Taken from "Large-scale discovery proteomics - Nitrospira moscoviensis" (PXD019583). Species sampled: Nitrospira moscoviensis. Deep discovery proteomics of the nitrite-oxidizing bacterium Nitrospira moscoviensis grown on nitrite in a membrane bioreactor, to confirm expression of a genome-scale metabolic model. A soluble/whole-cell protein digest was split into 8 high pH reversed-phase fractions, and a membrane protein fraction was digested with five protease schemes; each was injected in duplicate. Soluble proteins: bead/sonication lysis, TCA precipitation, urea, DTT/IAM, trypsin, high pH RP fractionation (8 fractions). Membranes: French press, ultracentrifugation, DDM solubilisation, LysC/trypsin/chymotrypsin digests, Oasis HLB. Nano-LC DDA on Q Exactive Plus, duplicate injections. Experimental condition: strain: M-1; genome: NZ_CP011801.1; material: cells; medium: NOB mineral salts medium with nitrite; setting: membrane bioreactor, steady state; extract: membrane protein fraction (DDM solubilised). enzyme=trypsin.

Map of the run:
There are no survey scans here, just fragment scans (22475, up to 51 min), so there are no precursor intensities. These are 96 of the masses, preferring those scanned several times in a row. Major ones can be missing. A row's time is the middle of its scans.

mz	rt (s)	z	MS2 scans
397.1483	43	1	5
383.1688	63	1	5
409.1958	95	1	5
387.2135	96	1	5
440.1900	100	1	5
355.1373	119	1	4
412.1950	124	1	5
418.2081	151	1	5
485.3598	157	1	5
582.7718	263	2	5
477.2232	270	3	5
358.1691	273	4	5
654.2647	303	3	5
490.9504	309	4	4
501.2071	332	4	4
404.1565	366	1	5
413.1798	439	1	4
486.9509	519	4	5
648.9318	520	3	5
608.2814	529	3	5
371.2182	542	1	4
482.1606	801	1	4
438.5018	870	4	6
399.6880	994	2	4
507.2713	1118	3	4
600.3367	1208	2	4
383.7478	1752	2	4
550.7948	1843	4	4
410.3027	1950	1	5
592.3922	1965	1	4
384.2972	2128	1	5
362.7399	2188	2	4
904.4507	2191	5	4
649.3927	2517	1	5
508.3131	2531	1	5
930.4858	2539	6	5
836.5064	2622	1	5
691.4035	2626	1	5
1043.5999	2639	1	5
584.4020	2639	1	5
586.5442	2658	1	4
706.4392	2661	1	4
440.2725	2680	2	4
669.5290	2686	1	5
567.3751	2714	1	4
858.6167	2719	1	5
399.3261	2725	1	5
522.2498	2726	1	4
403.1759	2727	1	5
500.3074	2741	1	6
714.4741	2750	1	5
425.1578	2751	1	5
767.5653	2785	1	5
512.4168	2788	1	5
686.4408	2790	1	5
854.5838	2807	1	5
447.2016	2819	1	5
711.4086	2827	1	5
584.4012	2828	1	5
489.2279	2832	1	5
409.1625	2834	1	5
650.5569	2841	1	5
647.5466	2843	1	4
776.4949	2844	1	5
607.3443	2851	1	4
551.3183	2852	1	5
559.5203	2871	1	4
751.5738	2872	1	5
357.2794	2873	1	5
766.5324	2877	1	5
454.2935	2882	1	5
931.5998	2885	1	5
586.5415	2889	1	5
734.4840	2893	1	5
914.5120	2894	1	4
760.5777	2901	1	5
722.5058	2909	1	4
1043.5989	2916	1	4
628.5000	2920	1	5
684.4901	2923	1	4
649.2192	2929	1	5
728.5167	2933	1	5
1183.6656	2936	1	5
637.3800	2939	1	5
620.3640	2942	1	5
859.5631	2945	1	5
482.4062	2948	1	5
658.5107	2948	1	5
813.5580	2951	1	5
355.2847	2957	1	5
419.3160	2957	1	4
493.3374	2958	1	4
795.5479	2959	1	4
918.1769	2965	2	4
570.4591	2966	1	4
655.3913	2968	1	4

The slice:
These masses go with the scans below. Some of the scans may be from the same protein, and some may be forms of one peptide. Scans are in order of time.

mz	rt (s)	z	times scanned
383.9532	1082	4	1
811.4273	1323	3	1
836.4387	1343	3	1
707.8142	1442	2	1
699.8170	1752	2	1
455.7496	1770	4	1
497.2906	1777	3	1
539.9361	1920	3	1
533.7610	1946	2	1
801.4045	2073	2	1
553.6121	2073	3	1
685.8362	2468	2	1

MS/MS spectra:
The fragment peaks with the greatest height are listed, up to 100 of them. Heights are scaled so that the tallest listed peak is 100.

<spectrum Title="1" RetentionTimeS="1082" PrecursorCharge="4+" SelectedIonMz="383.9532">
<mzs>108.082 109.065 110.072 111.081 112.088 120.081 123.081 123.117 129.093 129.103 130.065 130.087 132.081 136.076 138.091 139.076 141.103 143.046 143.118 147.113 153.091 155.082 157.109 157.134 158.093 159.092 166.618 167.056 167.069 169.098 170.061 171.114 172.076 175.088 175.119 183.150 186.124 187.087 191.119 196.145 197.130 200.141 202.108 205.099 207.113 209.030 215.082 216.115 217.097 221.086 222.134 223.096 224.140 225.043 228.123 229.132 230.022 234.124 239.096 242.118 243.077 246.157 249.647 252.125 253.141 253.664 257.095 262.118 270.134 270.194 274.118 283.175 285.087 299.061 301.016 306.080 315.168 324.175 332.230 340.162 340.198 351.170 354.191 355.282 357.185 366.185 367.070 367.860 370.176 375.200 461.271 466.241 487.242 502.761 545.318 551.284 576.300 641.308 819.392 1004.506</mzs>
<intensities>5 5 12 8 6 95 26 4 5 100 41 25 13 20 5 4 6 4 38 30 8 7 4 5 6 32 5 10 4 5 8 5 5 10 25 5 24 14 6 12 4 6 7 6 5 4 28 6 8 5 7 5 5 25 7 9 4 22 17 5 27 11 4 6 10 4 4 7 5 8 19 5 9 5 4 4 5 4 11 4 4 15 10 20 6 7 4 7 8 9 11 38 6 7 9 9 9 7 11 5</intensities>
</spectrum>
Peaks accounted for: 147.113 is y1 +K | 332.230 is y3 +GK | 166.618 is y3(2+) | 461.271 is y4 +E | 576.300 is y5 +D | 819.392 is y7 +GW | 1004.506 is y9 +GK | 502.761 is y9(2+) | 551.284 is y10(2+) +P | 367.860 is y10(3+) | 262.118 is b2 +NF | 129.103 is y1-H2O | 130.087 is y1-NH3 | 222.134 is y4-H2O(2+) | 234.124 is a2 | 283.175 is int(PGK) | 315.168 is int(EGK) | 340.198 is int(PGKG) | 120.081 is imm(F) | 159.092 is imm(W)
Assignment: NFGLPGKGWDEGKK (99%)
Protein: Putative Cytochrome c (NITMOv2_0731, A0A0K2G980)

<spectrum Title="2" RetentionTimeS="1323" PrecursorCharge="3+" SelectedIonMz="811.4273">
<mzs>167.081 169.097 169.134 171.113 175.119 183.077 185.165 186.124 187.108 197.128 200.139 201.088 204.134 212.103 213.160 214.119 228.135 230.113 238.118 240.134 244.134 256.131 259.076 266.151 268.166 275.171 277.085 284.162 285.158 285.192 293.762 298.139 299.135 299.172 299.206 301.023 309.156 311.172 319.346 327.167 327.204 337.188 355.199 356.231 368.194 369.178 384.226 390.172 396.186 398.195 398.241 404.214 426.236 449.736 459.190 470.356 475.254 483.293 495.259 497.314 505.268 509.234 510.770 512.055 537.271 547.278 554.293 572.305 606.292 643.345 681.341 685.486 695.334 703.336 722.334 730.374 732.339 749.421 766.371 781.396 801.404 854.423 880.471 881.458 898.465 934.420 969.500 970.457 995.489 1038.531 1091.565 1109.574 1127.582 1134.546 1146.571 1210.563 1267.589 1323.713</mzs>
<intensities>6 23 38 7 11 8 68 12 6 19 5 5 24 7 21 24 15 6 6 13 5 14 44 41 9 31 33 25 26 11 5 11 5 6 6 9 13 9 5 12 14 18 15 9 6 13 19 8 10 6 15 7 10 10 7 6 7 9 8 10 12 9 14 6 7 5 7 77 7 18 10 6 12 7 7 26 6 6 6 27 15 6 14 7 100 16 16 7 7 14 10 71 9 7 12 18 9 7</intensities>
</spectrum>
Peaks accounted for: 204.134 is y2 +GK | 275.171 is y3 +A | 404.214 is y4 +E | 475.254 is y5 +A | 572.305 is y6 +P | 643.345 is y7 +A | 730.374 is y8 +S | 801.404 is y9 +A | 898.465 is y10 +P | 449.736 is y10(2+) | 969.500 is y11 +A | 1127.582 is y13 +SA | 200.139 is b2 +KA | 781.396 is b8 | 880.471 is b9 +V | 1038.531 is b11 +SA | 1109.574 is b12 +A | 186.124 is y2-H2O | 187.108 is y2-NH3 | 554.293 is y6-H2O | 881.458 is y21-H2O(2+) | 510.770 is b11-H2O(2+) | 1091.565 is b12-H2O | 212.103 is int(SAA-H2O) | 228.135 is int(GAV) | 230.113 is int(SAA) | 238.118 is int(PAS-H2O) | 240.134 is int(AAP) | 256.131 is int(PAS) | 266.151 is int(PVS-H2O) | 268.166 is int(APV) | 284.162 is int(PVS) | 298.139 is int(PAE) | 299.172 is int(AGAV) | 311.172 is int(AAPA) | 327.167 is int(SAAP) | 355.199 is int(APVS) | 369.178 is int(APAE) | 426.236 is int(PVSAA) | 495.259 is int(PASAPA)
Assignment: KAWVD[Dehydrated]AGAVSAAPVSAAPASAPAEAGK (90%)
Protein: Putative Cytochrome c (NITMOv2_0731, A0A0K2G980)

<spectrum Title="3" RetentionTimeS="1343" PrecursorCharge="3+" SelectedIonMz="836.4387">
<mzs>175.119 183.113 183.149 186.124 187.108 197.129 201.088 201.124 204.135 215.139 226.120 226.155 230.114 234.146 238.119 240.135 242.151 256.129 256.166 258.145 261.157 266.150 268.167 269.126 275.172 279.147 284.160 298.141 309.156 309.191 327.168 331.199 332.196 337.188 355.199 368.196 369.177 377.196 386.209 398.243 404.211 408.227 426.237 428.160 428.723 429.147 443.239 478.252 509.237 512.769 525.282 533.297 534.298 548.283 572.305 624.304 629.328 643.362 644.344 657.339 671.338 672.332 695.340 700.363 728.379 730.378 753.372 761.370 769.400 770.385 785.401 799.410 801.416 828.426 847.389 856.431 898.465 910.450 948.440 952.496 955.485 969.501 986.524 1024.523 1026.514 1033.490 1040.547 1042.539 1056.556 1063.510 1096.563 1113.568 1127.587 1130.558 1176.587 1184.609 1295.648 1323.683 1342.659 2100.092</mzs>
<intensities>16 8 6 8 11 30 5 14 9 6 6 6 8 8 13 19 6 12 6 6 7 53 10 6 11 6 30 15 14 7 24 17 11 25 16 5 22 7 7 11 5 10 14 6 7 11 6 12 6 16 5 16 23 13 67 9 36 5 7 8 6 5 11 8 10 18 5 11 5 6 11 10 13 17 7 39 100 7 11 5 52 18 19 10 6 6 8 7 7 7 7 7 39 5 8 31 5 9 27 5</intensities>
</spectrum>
Peaks accounted for: 204.135 is y2 +GK | 275.172 is y3 +A | 404.211 is y4 +E | 572.305 is y6 +PA | 730.378 is y8 +SA | 801.416 is y9 +A | 898.465 is y10 +P | 969.501 is y11 +A | 1040.547 is y12 +A | 1127.587 is y13 +S | 1323.683 is y15 +PV | 443.239 is b3 +K[Carbamidomethyl]AW | 657.339 is b5 +VD | 728.379 is b6 +A | 785.401 is b7 +G | 856.431 is b8 +A | 428.723 is b8(2+) | 955.485 is b9 +V | 478.252 is b9(2+) | 1042.539 is b10 +S | 1113.568 is b11 +A | 1184.609 is b12 +A | 186.124 is y2-H2O | 187.108 is y2-NH3 | 258.145 is y3-NH3 | 386.209 is y4-H2O | 240.135 is b2-NH3 | 525.282 is b4-NH3 | 1024.523 is b10-H2O | 512.769 is b10-H2O(2+) | 1096.563 is b11-NH3 | 548.283 is b11-H2O(2+) | 197.129 is int(PV) | 201.088 is int(AE) | 230.114 is int(SAA) | 238.119 is int(PAS-H2O) | 256.129 is int(PAS) | 266.150 is int(PVS-H2O) | 268.167 is int(APV) | 284.160 is int(PVS) | 298.141 is int(PAE) | 327.168 is int(SAAP) | 355.199 is int(APVS) | 369.177 is int(APAE) | 426.237 is int(PVSAA)
Assignment: K[Carbamidomethyl]AWVDAGAVSAAPVSAAPASAPAEAGK (50%) or [Carbamidomethyl]-KAWVDAGAVSAAPVSAAPASAPAEAGK (40%)
The site of the modification is ambiguous.
Protein: Putative Cytochrome c (NITMOv2_0731, A0A0K2G980)

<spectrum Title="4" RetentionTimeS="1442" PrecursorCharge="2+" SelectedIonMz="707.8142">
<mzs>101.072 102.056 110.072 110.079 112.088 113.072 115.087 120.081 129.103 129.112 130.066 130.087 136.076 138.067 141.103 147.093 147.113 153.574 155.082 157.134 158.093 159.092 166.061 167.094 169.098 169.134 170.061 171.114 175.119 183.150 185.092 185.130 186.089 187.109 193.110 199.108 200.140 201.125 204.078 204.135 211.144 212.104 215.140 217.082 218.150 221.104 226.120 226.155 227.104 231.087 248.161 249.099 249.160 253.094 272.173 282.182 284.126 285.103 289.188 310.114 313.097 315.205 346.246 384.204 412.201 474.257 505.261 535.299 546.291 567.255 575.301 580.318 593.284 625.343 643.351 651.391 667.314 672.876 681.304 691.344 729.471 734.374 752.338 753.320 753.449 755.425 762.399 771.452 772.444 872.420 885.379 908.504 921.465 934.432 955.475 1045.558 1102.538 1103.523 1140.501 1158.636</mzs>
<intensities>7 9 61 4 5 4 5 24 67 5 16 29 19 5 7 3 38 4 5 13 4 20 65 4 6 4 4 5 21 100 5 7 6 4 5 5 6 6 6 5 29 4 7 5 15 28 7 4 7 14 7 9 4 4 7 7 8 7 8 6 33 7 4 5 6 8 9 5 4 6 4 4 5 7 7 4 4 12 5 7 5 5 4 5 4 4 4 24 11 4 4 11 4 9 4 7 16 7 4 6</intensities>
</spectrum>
Peaks accounted for: 147.113 is y1 +K | 218.150 is y2 +A | 289.188 is y3 +A | 505.261 is y5 +TD | 691.344 is y6 +W | 934.432 is y8 +GW | 1102.538 is y10 +PA | 166.061 is b1 +[Formyl]-H | 313.097 is b2 +M[Oxidation] | 129.103 is y1-H2O | 130.087 is y1-NH3 | 200.140 is y2-H2O | 201.125 is y2-NH3 | 249.099 is b2-CH4SO | 138.067 is a1 | 285.103 is a2 | 226.120 is int(PAG) | 412.201 is int(PAGW) | 110.072 is imm(H) | 159.092 is imm(W)
Assignment: [Formyl]-HM[Oxidation]PAGWWTDAAK (90%)
Protein: Putative Cytochrome c (NITMOv2_0731, A0A0K2G980)

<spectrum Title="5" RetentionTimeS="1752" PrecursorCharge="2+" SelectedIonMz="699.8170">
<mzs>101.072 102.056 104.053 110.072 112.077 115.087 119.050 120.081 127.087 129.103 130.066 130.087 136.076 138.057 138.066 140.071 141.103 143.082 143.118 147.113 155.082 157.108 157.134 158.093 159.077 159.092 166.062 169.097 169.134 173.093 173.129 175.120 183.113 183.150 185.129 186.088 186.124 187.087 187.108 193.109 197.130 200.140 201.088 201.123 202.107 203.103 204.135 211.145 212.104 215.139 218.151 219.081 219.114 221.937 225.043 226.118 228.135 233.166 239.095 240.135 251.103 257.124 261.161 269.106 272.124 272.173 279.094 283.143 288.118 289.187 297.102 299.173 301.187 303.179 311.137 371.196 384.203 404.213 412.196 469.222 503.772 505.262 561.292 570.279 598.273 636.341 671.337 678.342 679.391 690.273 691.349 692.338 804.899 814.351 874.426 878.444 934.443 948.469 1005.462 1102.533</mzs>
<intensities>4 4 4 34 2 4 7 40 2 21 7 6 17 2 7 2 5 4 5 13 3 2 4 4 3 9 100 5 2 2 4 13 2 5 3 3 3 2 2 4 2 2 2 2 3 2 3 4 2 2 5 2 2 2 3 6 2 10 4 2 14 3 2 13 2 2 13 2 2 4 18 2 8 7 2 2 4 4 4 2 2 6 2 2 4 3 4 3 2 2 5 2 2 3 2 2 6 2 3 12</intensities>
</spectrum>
Compared with scan 4, the neutral mass is about 15.99 Da lighter. The peaks in common include scan 4's b1, y1, y2, y3, y5, y6, y8 and y10. Moved by the same mass: scan 4's b2 to 297.102.
Peaks accounted for: 147.113 is y1 +K | 218.151 is y2 +A | 289.187 is y3 +A | 404.213 is y4 +D | 505.262 is y5 +T | 691.349 is y6 +W | 934.443 is y8 +GW | 1102.533 is y10 +PA | 166.062 is b1 +[Formyl]-H | 297.102 is b2 +M | 129.103 is y1-H2O | 130.087 is y1-NH3 | 200.140 is y2-H2O | 201.123 is y2-NH3 | 279.094 is b2-H2O | 138.066 is a1 | 269.106 is a2 | 115.087 is int(AA-CO) | 141.103 is int(PA-CO) | 143.082 is int(AA) | 169.097 is int(PA) | 226.118 is int(PAG) | 288.118 is int(TDA) | 412.196 is int(PAGW) | 104.053 is imm(M) | 110.072 is imm(H) | 159.092 is imm(W)
Assignment: [Formyl]-HMPAGWWTDAAK (90%)
Protein: Putative Cytochrome c (NITMOv2_0731, A0A0K2G980)

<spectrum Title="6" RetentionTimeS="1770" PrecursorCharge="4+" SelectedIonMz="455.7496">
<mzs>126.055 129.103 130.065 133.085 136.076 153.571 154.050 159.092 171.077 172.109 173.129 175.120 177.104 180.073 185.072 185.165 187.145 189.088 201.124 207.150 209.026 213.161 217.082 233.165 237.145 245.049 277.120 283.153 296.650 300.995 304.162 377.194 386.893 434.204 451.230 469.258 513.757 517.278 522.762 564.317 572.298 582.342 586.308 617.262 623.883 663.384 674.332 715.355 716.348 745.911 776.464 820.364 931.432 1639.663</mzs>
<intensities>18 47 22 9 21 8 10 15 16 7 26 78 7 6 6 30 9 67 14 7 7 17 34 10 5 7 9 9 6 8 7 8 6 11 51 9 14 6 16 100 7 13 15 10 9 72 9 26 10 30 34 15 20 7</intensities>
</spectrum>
Peaks accounted for: 175.120 is y1 +R | 304.162 is y2 +E | 451.230 is y3 +F | 564.317 is y4 +L | 663.384 is y5 +V | 776.464 is y6 +L | 623.883 is y9(2+) +RWK | 745.911 is y11(2+) +ED | 201.124 is b2 +LS | 522.762 is b8(2+) | 434.204 is y3-NH3 | 513.757 is b8-H2O(2+) | 173.129 is a2 | 185.165 is int(LV-CO) | 189.088 is int(SE-CO) | 213.161 is int(LV) | 217.082 is int(SE) | 277.120 is int(FE) | 586.308 is int(DRWK) | 159.092 is imm(W)
Assignment: LSEEDRWKLVLFER (99%)
Protein: Putative Cytochrome c (NITMOv2_0731, A0A0K2G980)

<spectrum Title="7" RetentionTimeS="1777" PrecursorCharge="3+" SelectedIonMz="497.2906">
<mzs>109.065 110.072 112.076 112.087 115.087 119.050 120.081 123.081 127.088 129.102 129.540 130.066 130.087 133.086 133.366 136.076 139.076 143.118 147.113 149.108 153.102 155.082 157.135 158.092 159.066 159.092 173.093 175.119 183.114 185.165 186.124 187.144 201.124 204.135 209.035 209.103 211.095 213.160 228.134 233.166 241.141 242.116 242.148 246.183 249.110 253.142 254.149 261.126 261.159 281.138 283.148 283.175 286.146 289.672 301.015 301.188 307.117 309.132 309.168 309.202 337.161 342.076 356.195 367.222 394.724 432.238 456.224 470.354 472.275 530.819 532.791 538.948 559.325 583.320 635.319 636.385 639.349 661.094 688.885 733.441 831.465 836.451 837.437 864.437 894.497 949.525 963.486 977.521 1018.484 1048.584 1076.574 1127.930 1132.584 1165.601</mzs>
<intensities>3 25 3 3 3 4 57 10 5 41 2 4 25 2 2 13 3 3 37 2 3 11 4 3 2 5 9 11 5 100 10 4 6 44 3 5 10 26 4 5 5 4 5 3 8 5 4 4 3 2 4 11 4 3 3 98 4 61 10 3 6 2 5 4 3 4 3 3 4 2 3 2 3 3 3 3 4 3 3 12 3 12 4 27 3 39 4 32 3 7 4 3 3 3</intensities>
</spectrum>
Peaks accounted for: 147.113 is y1 +K | 204.135 is y2 +G | 301.188 is y3 +P | 639.349 is y11(2+) | 688.885 is y12(2+) +V | 213.160 is b2 +LV | 129.102 is y1-H2O | 130.087 is y1-NH3 | 186.124 is y2-H2O | 283.175 is y3-H2O | 185.165 is a2 | 127.088 is int(PG-CO) | 155.082 is int(PG) | 233.166 is int(LF-CO) | 261.159 is int(LF) | 112.087 is imm(R-NH3) | 120.081 is imm(F)
Assignment: LVLFERNFGLPGK (99%)
Protein: Putative Cytochrome c (NITMOv2_0731, A0A0K2G980)

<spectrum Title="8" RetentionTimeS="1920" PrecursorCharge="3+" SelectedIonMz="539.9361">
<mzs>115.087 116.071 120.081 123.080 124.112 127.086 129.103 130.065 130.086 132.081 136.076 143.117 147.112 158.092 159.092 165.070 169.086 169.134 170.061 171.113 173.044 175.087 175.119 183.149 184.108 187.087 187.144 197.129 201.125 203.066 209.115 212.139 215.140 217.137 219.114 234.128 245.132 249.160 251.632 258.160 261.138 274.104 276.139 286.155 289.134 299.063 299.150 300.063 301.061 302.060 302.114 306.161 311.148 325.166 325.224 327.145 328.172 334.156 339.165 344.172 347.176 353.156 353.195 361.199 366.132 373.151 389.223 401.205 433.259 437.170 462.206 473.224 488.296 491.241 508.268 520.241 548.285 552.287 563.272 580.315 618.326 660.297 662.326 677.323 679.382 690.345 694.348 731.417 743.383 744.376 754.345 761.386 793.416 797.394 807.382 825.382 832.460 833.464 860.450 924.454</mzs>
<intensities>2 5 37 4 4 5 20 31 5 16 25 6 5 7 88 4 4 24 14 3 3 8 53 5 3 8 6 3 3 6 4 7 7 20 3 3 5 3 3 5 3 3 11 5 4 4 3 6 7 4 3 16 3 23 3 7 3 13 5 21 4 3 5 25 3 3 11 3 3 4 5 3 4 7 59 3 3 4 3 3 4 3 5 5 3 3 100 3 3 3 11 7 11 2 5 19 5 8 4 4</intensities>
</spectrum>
Peaks accounted for: 175.119 is y1 +R | 361.199 is y2 +W | 508.268 is y3 +F | 694.348 is y4 +W | 793.416 is y5 +V | 276.139 is b2 +M[Oxidation]K | 389.223 is b3 +L | 552.287 is b4 +Y | 754.345 is b6 +SD | 825.382 is b7 +A | 924.454 is b8 +V | 158.092 is y1-NH3 | 344.172 is y2-NH3 | 491.241 is y3-NH3 | 677.323 is y4-NH3 | 339.165 is y4-NH3(2+) | 212.139 is b2-CH4SO | 325.224 is b3-CH4SO | 690.345 is b6-CH4SO | 761.386 is b7-CH4SO | 860.450 is b8-CH4SO | 797.394 is a7 | 143.117 is int(AV-CO) | 171.113 is int(AV) | 203.066 is int(SD) | 258.160 is int(VW-CO) | 274.104 is int(SDA) | 286.155 is int(VW) | 306.161 is int(WF-CO) | 334.156 is int(WF) | 366.132 is int(YSD) | 437.170 is int(YSDA) | 120.081 is imm(F) | 136.076 is imm(Y) | 159.092 is imm(W)
Assignment: M[Oxidation]KLYSDAVWFWR (99%)
Protein: Putative Cytochrome c (NITMOv2_0731, A0A0K2G980)

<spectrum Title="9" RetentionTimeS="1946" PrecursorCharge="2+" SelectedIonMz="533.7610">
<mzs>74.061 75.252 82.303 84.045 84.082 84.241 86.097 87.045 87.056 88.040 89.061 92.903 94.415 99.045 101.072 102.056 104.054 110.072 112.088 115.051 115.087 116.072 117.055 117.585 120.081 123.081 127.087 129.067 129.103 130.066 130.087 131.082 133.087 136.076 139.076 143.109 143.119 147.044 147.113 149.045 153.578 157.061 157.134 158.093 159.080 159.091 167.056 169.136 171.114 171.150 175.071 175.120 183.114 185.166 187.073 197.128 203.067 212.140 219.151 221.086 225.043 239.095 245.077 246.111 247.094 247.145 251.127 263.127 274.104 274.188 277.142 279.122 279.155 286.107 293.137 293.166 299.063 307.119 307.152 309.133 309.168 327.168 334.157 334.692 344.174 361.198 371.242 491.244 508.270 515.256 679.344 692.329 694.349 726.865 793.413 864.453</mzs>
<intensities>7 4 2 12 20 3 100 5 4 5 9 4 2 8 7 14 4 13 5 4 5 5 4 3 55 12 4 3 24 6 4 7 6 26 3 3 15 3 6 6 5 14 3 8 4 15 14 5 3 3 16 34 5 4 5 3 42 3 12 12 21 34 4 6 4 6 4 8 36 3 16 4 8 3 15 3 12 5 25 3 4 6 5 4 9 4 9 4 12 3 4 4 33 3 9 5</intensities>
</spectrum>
Relative to scan 8, this peptide measures about 551.28 Da lighter. Shared peaks include scan 8's y1, y2, y3, y4 and y5. Moved by the same mass: scan 8's b6 to 203.067 (b2 here), b7 to 274.104 (b3 here).
Peaks accounted for: 175.120 is y1 +R | 361.198 is y2 +W | 508.270 is y3 +F | 694.349 is y4 +W | 793.413 is y5 +V | 864.453 is y6 +A | 203.067 is b2 +SD | 274.104 is b3 +A | 158.093 is y1-NH3 | 344.174 is y2-NH3 | 491.244 is y3-NH3 | 175.071 is a2 | 246.111 is a3 | 88.040 is imm(D) | 112.088 is imm(R-NH3) | 120.081 is imm(F) | 159.091 is imm(W)
Assignment: SDAVWFWR (99%)
Protein: Putative Cytochrome c (NITMOv2_0731, A0A0K2G980)

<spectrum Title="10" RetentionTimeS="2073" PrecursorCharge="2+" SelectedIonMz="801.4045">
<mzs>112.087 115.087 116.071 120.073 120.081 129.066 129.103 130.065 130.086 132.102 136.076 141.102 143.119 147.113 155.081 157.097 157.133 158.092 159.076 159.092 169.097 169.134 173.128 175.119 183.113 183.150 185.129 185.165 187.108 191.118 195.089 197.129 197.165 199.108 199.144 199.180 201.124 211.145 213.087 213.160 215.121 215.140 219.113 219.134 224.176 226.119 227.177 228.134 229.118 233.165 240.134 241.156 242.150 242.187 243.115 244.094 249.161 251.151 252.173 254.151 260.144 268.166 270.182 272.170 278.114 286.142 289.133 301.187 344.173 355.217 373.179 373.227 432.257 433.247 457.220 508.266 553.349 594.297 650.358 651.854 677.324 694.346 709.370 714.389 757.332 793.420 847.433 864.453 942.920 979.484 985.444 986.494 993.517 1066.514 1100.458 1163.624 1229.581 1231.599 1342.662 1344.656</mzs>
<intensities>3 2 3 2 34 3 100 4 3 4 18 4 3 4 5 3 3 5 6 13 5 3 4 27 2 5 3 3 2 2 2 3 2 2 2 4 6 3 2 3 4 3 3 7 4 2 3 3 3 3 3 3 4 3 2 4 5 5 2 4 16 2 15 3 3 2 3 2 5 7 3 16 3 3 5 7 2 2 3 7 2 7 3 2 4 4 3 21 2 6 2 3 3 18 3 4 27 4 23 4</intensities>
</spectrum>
Relative to scan 8, this peptide measures about 15.99 Da lighter. Shared peaks include scan 8's y1, y3, y4 and y5. Moved by the same mass: scan 8's b2 to 260.144, b3 to 373.227.
Peaks accounted for: 175.119 is y1 +R | 508.266 is y3 +FW | 694.346 is y4 +W | 793.420 is y5 +V | 864.453 is y6 +A | 979.484 is y7 +D | 1066.514 is y8 +S | 1229.581 is y9 +Y | 1342.662 is y10 +L | 260.144 is b2 +MK | 373.227 is b3 +L | 158.092 is y1-NH3 | 344.173 is y2-NH3 | 677.324 is y4-NH3 | 847.433 is y6-NH3 | 243.115 is b2-NH3 | 355.217 is b3-H2O | 242.187 is int(KL) | 286.142 is int(DAV) | 112.087 is imm(R-NH3) | 120.081 is imm(F) | 136.076 is imm(Y) | 159.092 is imm(W)
Assignment: MKLYSDAVWFWR (99%)
Protein: Putative Cytochrome c (NITMOv2_0731, A0A0K2G980)

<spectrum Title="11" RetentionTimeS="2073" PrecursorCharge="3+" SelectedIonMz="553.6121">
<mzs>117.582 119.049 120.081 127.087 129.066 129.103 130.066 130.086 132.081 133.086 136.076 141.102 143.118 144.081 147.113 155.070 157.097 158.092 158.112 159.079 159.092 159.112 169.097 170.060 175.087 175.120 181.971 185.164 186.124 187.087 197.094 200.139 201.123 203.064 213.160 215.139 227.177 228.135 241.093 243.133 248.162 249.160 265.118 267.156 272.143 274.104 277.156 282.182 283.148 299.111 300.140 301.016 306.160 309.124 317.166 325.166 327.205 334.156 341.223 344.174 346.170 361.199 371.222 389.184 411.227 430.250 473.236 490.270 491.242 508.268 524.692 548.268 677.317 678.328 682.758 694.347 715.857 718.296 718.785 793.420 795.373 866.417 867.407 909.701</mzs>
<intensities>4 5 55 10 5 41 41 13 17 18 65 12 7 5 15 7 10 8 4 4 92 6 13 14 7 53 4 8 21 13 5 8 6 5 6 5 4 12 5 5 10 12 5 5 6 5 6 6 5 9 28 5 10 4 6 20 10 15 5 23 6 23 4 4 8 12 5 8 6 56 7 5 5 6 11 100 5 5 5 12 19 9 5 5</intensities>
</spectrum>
Peaks accounted for: 175.120 is y1 +R | 361.199 is y2 +W | 508.268 is y3 +F | 694.347 is y4 +W | 793.420 is y5 +V | 317.166 is b2 +[Carbamidomethyl]-MK | 430.250 is b3 +L | 795.373 is b6 +YSD | 866.417 is b7 +A | 158.092 is y1-NH3 | 344.174 is y2-NH3 | 491.242 is y3-NH3 | 677.317 is y4-NH3 | 300.140 is b2-NH3 | 389.184 is b6-H2O(2+) | 249.160 is int(LY-CO) | 274.104 is int(SDA) | 277.156 is int(LY) | 306.160 is int(WF-CO) | 334.156 is int(WF) | 120.081 is imm(F) | 136.076 is imm(Y) | 159.092 is imm(W)
Assignment: [Carbamidomethyl]-MKLYSDAVWFWR (35%) or MK[Carbamidomethyl]LYSDAVWFWR (35%)
The site of the modification is ambiguous.
Protein: Putative Cytochrome c (NITMOv2_0731, A0A0K2G980), if the peptide is right

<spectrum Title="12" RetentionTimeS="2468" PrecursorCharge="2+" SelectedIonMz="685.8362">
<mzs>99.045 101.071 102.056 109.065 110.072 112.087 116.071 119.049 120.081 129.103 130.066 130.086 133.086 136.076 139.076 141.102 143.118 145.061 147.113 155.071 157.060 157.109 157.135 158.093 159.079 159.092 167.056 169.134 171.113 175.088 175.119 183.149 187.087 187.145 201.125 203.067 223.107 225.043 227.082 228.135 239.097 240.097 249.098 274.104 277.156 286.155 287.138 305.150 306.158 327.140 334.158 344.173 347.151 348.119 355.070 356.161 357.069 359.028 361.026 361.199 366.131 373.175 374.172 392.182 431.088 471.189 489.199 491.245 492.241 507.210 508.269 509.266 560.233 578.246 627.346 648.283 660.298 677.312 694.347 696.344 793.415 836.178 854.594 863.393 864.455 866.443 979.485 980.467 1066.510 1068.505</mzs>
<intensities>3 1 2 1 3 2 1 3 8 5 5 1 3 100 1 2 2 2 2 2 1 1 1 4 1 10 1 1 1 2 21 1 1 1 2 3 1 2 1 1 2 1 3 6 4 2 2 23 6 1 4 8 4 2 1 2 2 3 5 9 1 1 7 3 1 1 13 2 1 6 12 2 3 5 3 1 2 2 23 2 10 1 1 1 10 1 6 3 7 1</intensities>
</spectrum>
Relative to scan 10, the neutral mass is about 231.14 Da lighter. Recurring here: scan 10's y1, y3, y4, y5, y6, y7 and y8.
Peaks accounted for: 175.119 is y1 +R | 361.199 is y2 +W | 508.269 is y3 +F | 694.347 is y4 +W | 793.415 is y5 +V | 864.455 is y6 +A | 979.485 is y7 +D | 1066.510 is y8 +S | 305.150 is b2 +[Formyl]-LY | 392.182 is b3 +S | 507.210 is b4 +D | 578.246 is b5 +A | 677.312 is b6 +V | 863.393 is b7 +W | 157.109 is y1-H2O | 158.093 is y1-NH3 | 344.173 is y2-NH3 | 491.245 is y3-NH3 | 287.138 is b2-H2O | 374.172 is b3-H2O | 489.199 is b4-H2O | 560.233 is b5-H2O | 277.156 is a2 | 143.118 is int(AV-CO) | 171.113 is int(AV) | 203.067 is int(SD) | 274.104 is int(SDA) | 286.155 is int(VW) | 306.158 is int(WF-CO) | 334.158 is int(WF) | 348.119 is int(YSD-H2O) | 366.131 is int(YSD) | 373.175 is int(SDAV) | 112.087 is imm(R-NH3) | 120.081 is imm(F) | 136.076 is imm(Y) | 159.092 is imm(W)
Assignment: [Formyl]-LYSDAVWFWR (85%)
Protein: Putative Cytochrome c (NITMOv2_0731, A0A0K2G980)

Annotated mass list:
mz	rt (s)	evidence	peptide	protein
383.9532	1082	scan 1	NFGLPGKGWDEGKK	Putative Cytochrome c (A0A0K2G980)
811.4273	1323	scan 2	KAWVD[Dehydrated]AGAVSAAPVSAAPASAPAEAGK	Putative Cytochrome c (A0A0K2G980)
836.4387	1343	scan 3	K[Carbamidomethyl]AWVDAGAVSAAPVSAAPASAPAEAGK (site uncertain)	Putative Cytochrome c (A0A0K2G980)
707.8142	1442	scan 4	[Formyl]-HM[Oxidation]PAGWWTDAAK	Putative Cytochrome c (A0A0K2G980)
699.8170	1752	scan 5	[Formyl]-HMPAGWWTDAAK	Putative Cytochrome c (A0A0K2G980)
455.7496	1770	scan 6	LSEEDRWKLVLFER	Putative Cytochrome c (A0A0K2G980)
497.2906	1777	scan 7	LVLFERNFGLPGK	Putative Cytochrome c (A0A0K2G980)
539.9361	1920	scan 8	M[Oxidation]KLYSDAVWFWR	Putative Cytochrome c (A0A0K2G980)
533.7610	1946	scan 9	SDAVWFWR	Putative Cytochrome c (A0A0K2G980)
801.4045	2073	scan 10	MKLYSDAVWFWR	Putative Cytochrome c (A0A0K2G980)
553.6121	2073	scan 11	[Carbamidomethyl]-MKLYSDAVWFWR (only a guess)	Putative Cytochrome c (A0A0K2G980), if the peptide is right
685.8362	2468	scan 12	[Formyl]-LYSDAVWFWR	Putative Cytochrome c (A0A0K2G980)

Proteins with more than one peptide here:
- Scans 1, 2, 3, 4, 5, 6, 7, 8, 9, 10 and 12: 8 peptides of Putative Cytochrome c (NITMOv2_0731, A0A0K2G980). These scans cover residues 48-59, 101-112 and 129-182 of its 182 residues. Scan 11 may belong here too.